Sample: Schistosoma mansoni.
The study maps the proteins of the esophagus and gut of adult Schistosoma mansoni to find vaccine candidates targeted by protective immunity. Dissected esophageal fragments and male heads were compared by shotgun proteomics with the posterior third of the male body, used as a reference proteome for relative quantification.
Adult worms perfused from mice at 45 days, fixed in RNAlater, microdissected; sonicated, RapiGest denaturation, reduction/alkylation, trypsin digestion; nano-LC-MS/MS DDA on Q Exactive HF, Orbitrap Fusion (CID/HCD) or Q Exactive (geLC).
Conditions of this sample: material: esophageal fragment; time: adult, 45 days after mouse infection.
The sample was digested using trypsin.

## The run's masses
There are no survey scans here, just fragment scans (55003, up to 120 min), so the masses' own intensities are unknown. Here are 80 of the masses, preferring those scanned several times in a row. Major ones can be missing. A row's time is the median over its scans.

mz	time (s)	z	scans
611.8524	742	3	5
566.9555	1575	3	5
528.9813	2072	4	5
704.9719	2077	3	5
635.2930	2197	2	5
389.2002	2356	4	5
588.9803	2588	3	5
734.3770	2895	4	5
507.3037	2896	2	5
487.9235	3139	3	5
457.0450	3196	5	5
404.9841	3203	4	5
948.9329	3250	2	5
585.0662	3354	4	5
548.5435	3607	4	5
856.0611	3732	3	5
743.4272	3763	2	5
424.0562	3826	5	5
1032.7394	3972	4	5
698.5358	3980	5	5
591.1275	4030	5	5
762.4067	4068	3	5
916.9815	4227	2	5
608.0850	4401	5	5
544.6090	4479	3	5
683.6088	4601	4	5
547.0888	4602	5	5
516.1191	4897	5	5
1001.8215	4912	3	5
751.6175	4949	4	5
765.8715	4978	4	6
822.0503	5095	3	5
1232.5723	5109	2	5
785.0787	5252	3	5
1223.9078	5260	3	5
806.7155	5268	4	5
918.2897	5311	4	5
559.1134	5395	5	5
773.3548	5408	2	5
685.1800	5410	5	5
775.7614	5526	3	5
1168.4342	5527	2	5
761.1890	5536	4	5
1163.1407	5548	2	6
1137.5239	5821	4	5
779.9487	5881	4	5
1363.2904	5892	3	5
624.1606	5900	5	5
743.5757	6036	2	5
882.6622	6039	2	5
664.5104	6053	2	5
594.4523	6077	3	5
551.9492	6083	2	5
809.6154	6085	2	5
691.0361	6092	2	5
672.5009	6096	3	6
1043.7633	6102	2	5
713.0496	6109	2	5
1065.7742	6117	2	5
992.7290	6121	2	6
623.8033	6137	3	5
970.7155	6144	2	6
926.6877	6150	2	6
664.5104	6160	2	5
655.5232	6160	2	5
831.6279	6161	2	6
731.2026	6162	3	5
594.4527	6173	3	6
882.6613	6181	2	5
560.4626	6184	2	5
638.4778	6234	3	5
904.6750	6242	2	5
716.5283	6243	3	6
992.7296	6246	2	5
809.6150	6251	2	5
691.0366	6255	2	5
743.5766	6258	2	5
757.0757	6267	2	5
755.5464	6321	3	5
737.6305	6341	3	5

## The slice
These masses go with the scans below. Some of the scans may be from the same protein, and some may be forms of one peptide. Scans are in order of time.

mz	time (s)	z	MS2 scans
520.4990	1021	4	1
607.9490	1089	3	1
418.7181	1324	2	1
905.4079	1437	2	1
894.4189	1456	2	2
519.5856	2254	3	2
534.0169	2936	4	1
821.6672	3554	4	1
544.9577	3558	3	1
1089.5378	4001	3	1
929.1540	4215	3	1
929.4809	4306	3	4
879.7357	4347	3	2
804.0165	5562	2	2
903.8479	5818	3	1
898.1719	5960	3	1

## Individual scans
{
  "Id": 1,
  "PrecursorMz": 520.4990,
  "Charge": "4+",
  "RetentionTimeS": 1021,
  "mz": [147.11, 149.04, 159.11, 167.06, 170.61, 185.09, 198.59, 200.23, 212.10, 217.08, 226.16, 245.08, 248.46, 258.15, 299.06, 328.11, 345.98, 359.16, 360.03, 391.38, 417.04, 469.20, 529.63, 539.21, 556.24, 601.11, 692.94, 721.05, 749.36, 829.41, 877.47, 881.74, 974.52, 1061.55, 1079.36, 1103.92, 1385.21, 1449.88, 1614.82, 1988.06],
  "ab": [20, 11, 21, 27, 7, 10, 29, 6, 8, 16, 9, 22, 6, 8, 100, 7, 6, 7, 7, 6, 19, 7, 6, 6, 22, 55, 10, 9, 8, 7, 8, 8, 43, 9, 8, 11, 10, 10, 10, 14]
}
What each peak is: 147.11 is y1 | 212.10 is b2-H2O | 258.15 is y2-H2O | 359.16 is b3 | 469.20 is b4-H2O | 556.24 is b5-H2O | 749.36 is y6 | 877.47 is y7 | 974.52 is y8 | 1061.55 is y9
Best hit: QTEQSVDETSPKDETKEK 90%

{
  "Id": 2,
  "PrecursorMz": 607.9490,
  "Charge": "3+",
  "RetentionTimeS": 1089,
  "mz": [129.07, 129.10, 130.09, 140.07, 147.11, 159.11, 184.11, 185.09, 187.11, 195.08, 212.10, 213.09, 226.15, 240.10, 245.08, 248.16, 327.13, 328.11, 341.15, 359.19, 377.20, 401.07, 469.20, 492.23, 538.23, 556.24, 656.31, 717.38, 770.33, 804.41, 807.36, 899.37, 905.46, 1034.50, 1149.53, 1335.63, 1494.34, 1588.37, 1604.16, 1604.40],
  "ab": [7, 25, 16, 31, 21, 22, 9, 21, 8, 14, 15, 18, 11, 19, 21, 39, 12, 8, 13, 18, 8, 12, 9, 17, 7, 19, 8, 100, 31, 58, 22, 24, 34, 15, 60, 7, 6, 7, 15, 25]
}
Against scan 1, the neutral mass is about 257.14 Da lighter. The peaks in common include scan 1's y1. Moved by the same mass: that scan's y6 to 492.23 (y4 here), y8 to 717.38 (y6 here), y9 to 804.41 (y7 here).
What each peak is: 129.10 is y1-H2O | 130.09 is y1-NH3 | 147.11 is y1 | 159.11 is int SV-CO | 185.09 is int SP | 187.11 is int SV | 212.10 is b2-H2O | 213.09 is b2-NH3 | 226.15 is int PK | 245.08 is int DE | 248.16 is y2 | 341.15 is b3-H2O | 359.19 is y6²⁺ | 377.20 is y3 | 469.20 is b4-H2O | 492.23 is y4 | 556.24 is b5-H2O | 717.38 is y6 | 770.33 is b7-H2O | 804.41 is y7 | 899.37 is b8-H2O | 905.46 is y8 | 1034.50 is y9 | 1149.53 is y10 | 1335.63 is y12
Best hit: QTEQSVDETSPKDETK 99%

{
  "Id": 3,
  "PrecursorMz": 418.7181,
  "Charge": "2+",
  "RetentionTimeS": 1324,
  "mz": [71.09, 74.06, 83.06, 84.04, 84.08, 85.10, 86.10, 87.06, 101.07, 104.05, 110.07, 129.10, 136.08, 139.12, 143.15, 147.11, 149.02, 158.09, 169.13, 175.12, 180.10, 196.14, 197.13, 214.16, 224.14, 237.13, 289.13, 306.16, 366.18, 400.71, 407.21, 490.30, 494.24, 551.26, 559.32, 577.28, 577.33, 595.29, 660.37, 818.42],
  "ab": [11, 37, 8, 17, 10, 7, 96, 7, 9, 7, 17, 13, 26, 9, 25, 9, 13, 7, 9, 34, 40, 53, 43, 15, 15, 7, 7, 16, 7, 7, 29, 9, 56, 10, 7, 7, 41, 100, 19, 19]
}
What each peak is: 74.06 is immonium T | 84.04 is immonium Q-NH3 | 86.10 is immonium L/I | 101.07 is a1 | 104.05 is immonium M | 158.09 is y1-NH3 | 175.12 is y1 | 214.16 is a2 | 224.14 is b2-H2O | 289.13 is y2-NH3 | 306.16 is y2 | 407.21 is y3 | 494.24 is y4 | 577.28 is y5-H2O | 595.29 is y5
Best hit: QLTSTMR 99%

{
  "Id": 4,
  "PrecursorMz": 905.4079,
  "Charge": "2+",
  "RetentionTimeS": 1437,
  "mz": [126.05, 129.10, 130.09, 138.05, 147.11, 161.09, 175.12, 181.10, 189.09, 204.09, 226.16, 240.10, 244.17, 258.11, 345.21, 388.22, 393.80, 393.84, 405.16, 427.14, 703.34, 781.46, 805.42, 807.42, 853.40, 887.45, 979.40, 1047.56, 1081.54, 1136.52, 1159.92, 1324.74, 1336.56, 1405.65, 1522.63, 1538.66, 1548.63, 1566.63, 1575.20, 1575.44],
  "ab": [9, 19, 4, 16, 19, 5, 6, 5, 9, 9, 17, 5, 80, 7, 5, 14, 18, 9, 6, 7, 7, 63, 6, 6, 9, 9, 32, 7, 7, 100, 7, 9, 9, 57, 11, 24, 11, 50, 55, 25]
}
What each peak is: 129.10 is y1-H2O | 130.09 is y1-NH3 | 147.11 is y1 | 161.09 is a2 | 189.09 is b2 | 226.16 is y2-H2O | 244.17 is y2 | 258.11 is b3-H2O | 345.21 is y3 | 405.16 is b4 | 703.34 is y13²⁺ | 853.40 is y7 | 1136.52 is y10 | 1405.65 is y13 | 1538.66 is a15 | 1548.63 is b15-H2O | 1566.63 is b15
Best hit: TSSEPTAPADEQQTTPK + a sodium ion in place of a proton (+21.982 Da) (site open) 40%; something unlisted 60%

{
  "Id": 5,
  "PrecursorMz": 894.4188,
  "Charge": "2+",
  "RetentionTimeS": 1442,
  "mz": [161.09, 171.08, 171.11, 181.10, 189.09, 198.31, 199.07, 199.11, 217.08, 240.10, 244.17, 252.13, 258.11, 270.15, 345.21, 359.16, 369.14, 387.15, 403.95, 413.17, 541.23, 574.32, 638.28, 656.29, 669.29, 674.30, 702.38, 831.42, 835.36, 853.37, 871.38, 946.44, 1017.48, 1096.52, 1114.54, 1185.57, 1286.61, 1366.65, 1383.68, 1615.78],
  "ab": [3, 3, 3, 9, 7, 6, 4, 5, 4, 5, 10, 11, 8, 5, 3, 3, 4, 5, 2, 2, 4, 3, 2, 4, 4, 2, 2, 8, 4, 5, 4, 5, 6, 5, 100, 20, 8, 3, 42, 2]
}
What each peak is: 161.09 is a2 | 171.08 is b2-H2O | 171.11 is int PT-CO | 181.10 is int PT-H2O | 189.09 is b2 | 199.07 is int SE-H2O | 199.11 is int PT | 217.08 is int SE | 244.17 is y2 | 252.13 is int PTA-H2O | 258.11 is b3-H2O | 270.15 is int PTA | 345.21 is y3 | 387.15 is b4-H2O | 413.17 is int PADE | 541.23 is int PADEQ | 574.32 is y5 | 656.29 is b7-H2O | 669.29 is int PADEQQ | 674.30 is b7 | 702.38 is y6 | 831.42 is y7 | 946.44 is y8 | 1017.48 is y9 | 1096.52 is y10-H2O | 1114.54 is y10 | 1185.57 is y11 | 1286.61 is y12 | 1366.65 is y13-NH3 | 1383.68 is y13
Best hit: TSSEPTAPADEQQTTPK 99%

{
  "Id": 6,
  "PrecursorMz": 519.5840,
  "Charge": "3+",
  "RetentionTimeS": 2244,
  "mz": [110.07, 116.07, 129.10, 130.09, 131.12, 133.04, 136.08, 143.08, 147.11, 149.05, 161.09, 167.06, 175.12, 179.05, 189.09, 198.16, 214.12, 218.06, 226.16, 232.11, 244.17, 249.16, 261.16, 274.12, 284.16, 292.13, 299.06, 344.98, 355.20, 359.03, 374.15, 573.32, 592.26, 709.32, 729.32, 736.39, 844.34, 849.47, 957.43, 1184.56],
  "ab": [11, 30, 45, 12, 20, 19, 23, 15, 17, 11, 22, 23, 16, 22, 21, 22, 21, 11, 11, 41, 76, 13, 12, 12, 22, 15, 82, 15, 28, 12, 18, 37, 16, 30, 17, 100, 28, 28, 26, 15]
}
What each peak is: 110.07 is immonium H | 129.10 is y1-H2O | 130.09 is y1-NH3 | 133.04 is immonium C(cam) | 147.11 is y1 | 261.16 is y2 | 274.12 is b2 | 592.26 is y5 | 729.32 is y6 | 844.34 is y7 | 957.43 is y8 | 1184.56 is y10
Best hit: IC(+57.02)VNLIDHSDENK 99%

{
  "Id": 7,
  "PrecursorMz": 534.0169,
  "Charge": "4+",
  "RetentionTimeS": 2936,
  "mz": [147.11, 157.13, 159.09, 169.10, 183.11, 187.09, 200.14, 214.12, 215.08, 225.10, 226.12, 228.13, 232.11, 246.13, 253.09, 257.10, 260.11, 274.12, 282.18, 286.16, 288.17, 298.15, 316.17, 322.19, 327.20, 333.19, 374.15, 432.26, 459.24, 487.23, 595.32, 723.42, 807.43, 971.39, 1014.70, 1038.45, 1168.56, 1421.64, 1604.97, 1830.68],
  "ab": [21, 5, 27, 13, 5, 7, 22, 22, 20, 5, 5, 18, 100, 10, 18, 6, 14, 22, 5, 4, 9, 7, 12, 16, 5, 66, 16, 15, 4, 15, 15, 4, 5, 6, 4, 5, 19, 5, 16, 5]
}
Compared with scan 6, this peptide measures about 576.31 Da heavier. Shared peaks include scan 6's b2 and y1. Moved by the same mass: scan 6's y5 to 1168.56 (y9 here).
What each peak is: 147.11 is y1 | 159.09 is immonium W | 246.13 is a2 | 274.12 is b2 | 316.17 is y2-NH3 | 327.20 is int VNL | 333.19 is y2 | 374.15 is int C(+57.02)VN | 432.26 is y3 | 459.24 is a4 | 487.23 is b4 | 595.32 is y4 | 723.42 is y5 | 1168.56 is y9
Best hit: IC(+57.02)VNLIDHSDENKYVWK 99%

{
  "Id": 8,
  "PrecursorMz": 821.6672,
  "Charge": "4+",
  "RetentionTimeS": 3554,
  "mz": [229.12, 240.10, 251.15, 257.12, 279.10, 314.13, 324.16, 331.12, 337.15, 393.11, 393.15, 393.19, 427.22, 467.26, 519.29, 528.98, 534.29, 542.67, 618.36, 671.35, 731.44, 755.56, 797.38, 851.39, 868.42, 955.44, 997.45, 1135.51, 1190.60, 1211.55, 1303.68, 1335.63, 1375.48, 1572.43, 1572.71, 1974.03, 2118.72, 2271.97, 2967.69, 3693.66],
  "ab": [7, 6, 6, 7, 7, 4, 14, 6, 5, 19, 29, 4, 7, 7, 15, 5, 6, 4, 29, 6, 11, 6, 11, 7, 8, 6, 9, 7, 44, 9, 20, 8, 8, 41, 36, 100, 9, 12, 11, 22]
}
What each peak is: 229.12 is int EV | 240.10 is b2-NH3 | 251.15 is int IH | 257.12 is b2 | 324.16 is int PPE | 331.12 is int TDN | 337.15 is b3-NH3 | 427.22 is int PITD | 467.26 is b4 | 519.29 is y5 | 534.29 is int PPEPI | 618.36 is y6 | 671.35 is int PPEPIH | 731.44 is y7 | 797.38 is b7 | 851.39 is b8-NH3 | 868.42 is b8 | 997.45 is b9 | 1190.60 is y11 | 1211.55 is b11 | 1303.68 is y12 | 1974.03 is y18
Best hit: QQPITDNAEVDVPPEPIHLSQEDIVSSAVR 90%

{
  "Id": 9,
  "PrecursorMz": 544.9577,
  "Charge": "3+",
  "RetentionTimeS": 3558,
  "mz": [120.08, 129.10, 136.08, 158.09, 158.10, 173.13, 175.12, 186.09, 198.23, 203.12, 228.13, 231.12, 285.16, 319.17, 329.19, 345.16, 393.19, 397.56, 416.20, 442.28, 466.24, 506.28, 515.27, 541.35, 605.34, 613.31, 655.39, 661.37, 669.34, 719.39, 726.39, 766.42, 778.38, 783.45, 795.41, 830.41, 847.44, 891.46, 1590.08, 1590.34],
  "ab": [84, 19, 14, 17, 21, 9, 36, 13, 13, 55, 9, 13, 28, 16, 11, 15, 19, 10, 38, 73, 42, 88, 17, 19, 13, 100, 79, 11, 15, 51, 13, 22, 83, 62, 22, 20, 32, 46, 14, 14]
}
What each peak is: 158.09 is y1-NH3 | 175.12 is y1 | 203.12 is a2 | 231.12 is b2 | 285.16 is int VNA | 329.19 is y3-CH4SO | 345.16 is b3 | 393.19 is y3 | 416.20 is b4 | 442.28 is y4-CH4SO | 506.28 is y4 | 515.27 is b5 | 541.35 is y5-CH4SO | 605.34 is y5 | 655.39 is y6-CH4SO | 669.34 is b7-H2O | 719.39 is y6 | 783.45 is y7-CH4SO | 830.41 is y7-NH3 | 847.44 is y7
Best hit: MVNAVATVQNVIM(+15.99)AR 99%

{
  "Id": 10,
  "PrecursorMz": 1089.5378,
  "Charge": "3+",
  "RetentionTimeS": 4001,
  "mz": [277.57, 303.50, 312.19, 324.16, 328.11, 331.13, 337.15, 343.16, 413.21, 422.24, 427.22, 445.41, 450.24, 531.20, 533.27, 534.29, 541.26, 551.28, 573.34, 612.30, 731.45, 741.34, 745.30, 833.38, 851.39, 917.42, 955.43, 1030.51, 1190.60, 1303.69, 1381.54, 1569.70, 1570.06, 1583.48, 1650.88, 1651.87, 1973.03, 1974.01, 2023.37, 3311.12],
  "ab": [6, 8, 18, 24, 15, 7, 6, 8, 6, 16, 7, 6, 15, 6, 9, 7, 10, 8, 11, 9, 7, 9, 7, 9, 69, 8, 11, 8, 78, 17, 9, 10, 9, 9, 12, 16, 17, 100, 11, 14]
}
Relative to scan 8, this peptide measures about 17.05 Da lighter. Shared peaks include scan 8's y7, y11, y12 and y18. Moved by the same mass: scan 8's b8 to 851.39.
What each peak is: 312.19 is int PIT | 324.16 is int PPE | 331.13 is int TDN | 337.15 is b3 | 422.24 is a4 | 427.22 is int PITD | 450.24 is b4 | 533.27 is b5-H2O | 534.29 is int PPEPI | 541.26 is int PITDN | 551.28 is b5 | 612.30 is int PITDNA | 731.45 is y7 | 833.38 is b8-H2O | 851.39 is b8 | 1030.51 is b19-NH3²⁺ | 1190.60 is y11 | 1303.69 is y12 | 1650.88 is y15 | 1651.87 is y15 13C | 1974.01 is y18
Best hit: (-17.03)-QQPITDNAEVDVPPEPIHLSQEDIVSSAVR 90%

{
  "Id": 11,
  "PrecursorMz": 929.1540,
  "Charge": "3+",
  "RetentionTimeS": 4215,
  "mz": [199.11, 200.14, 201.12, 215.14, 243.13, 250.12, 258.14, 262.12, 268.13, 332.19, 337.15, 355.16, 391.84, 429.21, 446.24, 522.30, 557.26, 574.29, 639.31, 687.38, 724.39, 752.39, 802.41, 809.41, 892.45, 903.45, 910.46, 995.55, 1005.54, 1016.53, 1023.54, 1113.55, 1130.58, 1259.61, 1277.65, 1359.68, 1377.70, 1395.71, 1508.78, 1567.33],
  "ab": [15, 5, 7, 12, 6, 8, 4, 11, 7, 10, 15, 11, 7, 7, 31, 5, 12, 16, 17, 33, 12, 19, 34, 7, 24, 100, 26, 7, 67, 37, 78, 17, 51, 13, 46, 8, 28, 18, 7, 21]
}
What each peak is: 199.11 is int PT | 201.12 is int SL | 215.14 is int TI | 258.14 is y2-NH3 | 262.12 is int FN | 332.19 is y3 | 429.21 is y4-NH3 | 446.24 is y4 | 557.26 is y5-NH3 | 574.29 is y5 | 639.31 is b6 | 687.38 is y6 | 752.39 is b7 | 802.41 is y7 | 809.41 is b8 | 892.45 is b9-H2O | 903.45 is y8 | 910.46 is b9 | 995.55 is a10 | 1005.54 is b10-H2O | 1016.53 is y9 | 1023.54 is b10 | 1113.55 is y10-NH3 | 1130.58 is y10 | 1277.65 is y11 | 1377.70 is b14-H2O | 1395.71 is b14 | 1508.78 is b15
Best hit: ADTTIHLGTLPTSSLFNLTDLQNGQK 99%

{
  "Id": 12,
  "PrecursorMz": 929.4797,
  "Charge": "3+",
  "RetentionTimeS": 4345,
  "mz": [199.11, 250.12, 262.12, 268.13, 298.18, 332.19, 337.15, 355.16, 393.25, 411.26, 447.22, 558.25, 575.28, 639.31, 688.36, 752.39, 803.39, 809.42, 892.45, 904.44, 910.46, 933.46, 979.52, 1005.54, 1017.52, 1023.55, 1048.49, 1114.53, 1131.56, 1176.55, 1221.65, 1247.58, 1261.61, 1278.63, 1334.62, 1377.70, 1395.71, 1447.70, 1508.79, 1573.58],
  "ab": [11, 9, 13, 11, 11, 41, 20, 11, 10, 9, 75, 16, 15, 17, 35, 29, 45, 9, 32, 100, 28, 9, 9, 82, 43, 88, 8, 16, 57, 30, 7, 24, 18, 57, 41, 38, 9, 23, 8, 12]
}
Relative to scan 11, this peptide measures about 0.98 Da heavier. Recurring here: scan 11's b6, b7, b8, b9, b10, b14, b15 and y3. Shifted by that mass: scan 11's y4 to 447.22, y5 to 575.28, y6 to 688.36, y7 to 803.39, y8 to 904.44.
What each peak is: 199.11 is int PT | 262.12 is int FN | 332.19 is y3 | 447.22 is y4 | 558.25 is y5-NH3 | 575.28 is y5 | 639.31 is b6 | 688.36 is y6 | 752.39 is b7 | 803.39 is y7 | 809.42 is b8 | 892.45 is b9-H2O | 904.44 is y8 | 910.46 is b9 | 1005.54 is b10-H2O | 1017.52 is y9 | 1023.55 is b10 | 1114.53 is y10-NH3 | 1131.56 is y10 | 1221.65 is b12 | 1261.61 is y11-NH3 | 1278.63 is y11 | 1377.70 is b14-H2O | 1395.71 is b14 | 1508.79 is b15
Best hit: ADTTIHLGTLPTSSLFNLTDLQN(+0.98)GQK 99%

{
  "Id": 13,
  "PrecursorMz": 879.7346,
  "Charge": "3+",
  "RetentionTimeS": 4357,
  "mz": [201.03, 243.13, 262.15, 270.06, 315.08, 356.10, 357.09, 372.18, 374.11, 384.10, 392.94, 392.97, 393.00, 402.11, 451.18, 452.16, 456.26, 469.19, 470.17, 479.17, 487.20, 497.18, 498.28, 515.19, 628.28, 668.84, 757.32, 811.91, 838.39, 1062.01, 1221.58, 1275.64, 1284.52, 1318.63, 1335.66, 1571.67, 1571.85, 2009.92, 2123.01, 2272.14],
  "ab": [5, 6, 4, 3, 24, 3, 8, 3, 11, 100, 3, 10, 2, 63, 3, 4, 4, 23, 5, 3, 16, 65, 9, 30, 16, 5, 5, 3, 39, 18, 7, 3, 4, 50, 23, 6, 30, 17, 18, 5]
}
What each peak is: 201.03 is b2 | 243.13 is int LE | 262.15 is y2 | 315.08 is b3 | 372.18 is int LEE | 374.11 is a4 | 384.10 is b4-H2O | 402.11 is b4 | 487.20 is a5 | 497.18 is b5-H2O | 498.28 is int PPFR | 515.19 is b5 | 628.28 is b6 | 757.32 is b7 | 811.91 is y13²⁺ | 838.39 is y7 | 1062.01 is y17²⁺ | 1221.58 is y10-NH3 | 1284.52 is b11-H2O | 1318.63 is y11-NH3 | 1335.66 is y11 | 2009.92 is y16 | 2123.01 is y17
Best hit: C(+39.99)GNSILEEETWPPFRPVGYC(+57.02)SR 40%; something unlisted 60%

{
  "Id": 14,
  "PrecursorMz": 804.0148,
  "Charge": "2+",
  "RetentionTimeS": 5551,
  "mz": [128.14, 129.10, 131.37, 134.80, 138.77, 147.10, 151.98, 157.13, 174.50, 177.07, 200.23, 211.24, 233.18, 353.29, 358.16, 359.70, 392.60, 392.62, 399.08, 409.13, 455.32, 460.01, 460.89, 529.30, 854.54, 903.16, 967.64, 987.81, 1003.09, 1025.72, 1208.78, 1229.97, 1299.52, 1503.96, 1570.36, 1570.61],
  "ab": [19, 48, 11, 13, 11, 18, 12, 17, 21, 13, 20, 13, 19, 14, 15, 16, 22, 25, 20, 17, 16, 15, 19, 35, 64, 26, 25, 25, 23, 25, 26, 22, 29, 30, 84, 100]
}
What each peak is: 157.13 is a2 | 529.30 is y5 | 854.54 is y8 | 967.64 is y9 | 1208.78 is y11
Best hit: LAITQLLVLLGSPIR 90%

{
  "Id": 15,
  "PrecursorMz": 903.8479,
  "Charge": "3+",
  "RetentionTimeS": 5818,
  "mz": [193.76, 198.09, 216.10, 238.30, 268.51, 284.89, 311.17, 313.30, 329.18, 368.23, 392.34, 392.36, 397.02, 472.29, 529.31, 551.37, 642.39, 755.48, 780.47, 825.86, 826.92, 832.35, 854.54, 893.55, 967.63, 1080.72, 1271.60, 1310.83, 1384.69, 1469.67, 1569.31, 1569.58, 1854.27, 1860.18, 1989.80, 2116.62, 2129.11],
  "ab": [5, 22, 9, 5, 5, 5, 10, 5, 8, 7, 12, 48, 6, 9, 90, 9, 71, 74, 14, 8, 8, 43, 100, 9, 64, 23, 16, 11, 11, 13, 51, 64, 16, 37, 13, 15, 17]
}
Compared with scan 14, the neutral mass is about 1102.51 Da heavier. Shared peaks include scan 14's y5, y8 and y9.
What each peak is: 198.09 is b2-H2O | 216.10 is b2 | 311.17 is b3-H2O | 329.18 is b3 | 368.23 is y3-NH3 | 472.29 is y4 | 529.31 is y5 | 551.37 is int PRLAI | 642.39 is y6 | 755.48 is y7 | 832.35 is b7-H2O | 854.54 is y8 | 967.63 is y9 | 1080.72 is y10 | 1860.18 is y17
Best hit: QSIENYDPRLAITQLLVLLGSPIR 90%

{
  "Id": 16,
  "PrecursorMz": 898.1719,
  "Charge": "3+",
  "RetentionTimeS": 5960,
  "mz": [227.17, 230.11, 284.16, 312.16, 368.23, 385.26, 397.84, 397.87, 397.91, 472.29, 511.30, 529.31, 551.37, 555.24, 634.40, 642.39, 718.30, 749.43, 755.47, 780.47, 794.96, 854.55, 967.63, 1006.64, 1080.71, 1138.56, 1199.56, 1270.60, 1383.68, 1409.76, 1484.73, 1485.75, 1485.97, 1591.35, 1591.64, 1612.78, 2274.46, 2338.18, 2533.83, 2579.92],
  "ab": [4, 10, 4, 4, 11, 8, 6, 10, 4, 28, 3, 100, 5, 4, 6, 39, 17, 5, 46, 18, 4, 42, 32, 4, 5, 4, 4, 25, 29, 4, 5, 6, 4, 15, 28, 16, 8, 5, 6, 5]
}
Relative to scan 15, this peptide measures about 17.03 Da lighter. The peaks in common include that scan's y4, y5, y6, y7, y8, y9 and y10. Shifted by that mass: scan 15's b3 to 312.16.
What each peak is: 227.17 is int LL | 230.11 is int TQ | 284.16 is a3 | 312.16 is b3 | 368.23 is y3-NH3 | 385.26 is y3 | 472.29 is y4 | 511.30 is y5-H2O | 529.31 is y5 | 551.37 is int PRLAI | 555.24 is b5 | 642.39 is y6 | 718.30 is b6 | 755.47 is y7 | 854.55 is y8 | 967.63 is y9 | 1080.71 is y10 | 1199.56 is b10 | 1270.60 is b11 | 1383.68 is b12 | 1484.73 is b13 | 1612.78 is b14
Best hit: (-17.03)-QSIENYDPRLAITQLLVLLGSPIR 99%

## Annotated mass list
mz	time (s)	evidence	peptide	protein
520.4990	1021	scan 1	QTEQSVDETSPKDETKEK	LLGL domain-containing protein (A0A5K4FD99)
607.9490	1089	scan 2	QTEQSVDETSPKDETK	LLGL domain-containing protein (A0A5K4FD99)
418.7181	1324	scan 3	QLTSTMR	LLGL domain-containing protein (A0A5K4FD99)
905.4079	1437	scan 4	TSSEPTAPADEQQTTPK and a sodium ion in place of a proton (+21.982 Da), position not fixed by the fragments (only a guess)	LLGL domain-containing protein (A0A5K4FD99), if the peptide is right
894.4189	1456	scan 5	TSSEPTAPADEQQTTPK	LLGL domain-containing protein (A0A5K4FD99)
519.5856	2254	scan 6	IC(+57.02)VNLIDHSDENK	LLGL domain-containing protein (A0A5K4FD99)
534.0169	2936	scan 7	IC(+57.02)VNLIDHSDENKYVWK	LLGL domain-containing protein (A0A5K4FD99)
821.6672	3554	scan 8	QQPITDNAEVDVPPEPIHLSQEDIVSSAVR	LLGL domain-containing protein (A0A5K4FD99)
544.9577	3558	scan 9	MVNAVATVQNVIM(+15.99)AR	LLGL domain-containing protein (A0A5K4FD99)
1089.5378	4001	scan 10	(-17.03)-QQPITDNAEVDVPPEPIHLSQEDIVSSAVR	LLGL domain-containing protein (A0A5K4FD99)
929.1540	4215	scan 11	ADTTIHLGTLPTSSLFNLTDLQNGQK	LLGL domain-containing protein (A0A5K4FD99)
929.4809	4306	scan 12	ADTTIHLGTLPTSSLFNLTDLQN(+0.98)GQK	LLGL domain-containing protein (A0A5K4FD99)
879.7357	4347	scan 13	C(+39.99)GNSILEEETWPPFRPVGYC(+57.02)SR (only a guess)	LLGL domain-containing protein (A0A5K4FD99), if the peptide is right
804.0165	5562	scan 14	LAITQLLVLLGSPIR	LLGL domain-containing protein (A0A5K4FD99)
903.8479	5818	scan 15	QSIENYDPRLAITQLLVLLGSPIR	LLGL domain-containing protein (A0A5K4FD99)
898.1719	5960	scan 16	(-17.03)-QSIENYDPRLAITQLLVLLGSPIR	LLGL domain-containing protein (A0A5K4FD99)

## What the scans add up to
- Scans 1, 2, 3, 5, 6, 7, 8, 9, 10, 11, 12, 14, 15 and 16: 11 peptides of LLGL domain-containing protein (A0A5K4FD99). These scans cover residues 612-637, 663-686, 735-751, 832-846, 849-855, 874-908 and 944-973 of its 1431 residues. Scans 4 and 13 may belong here too.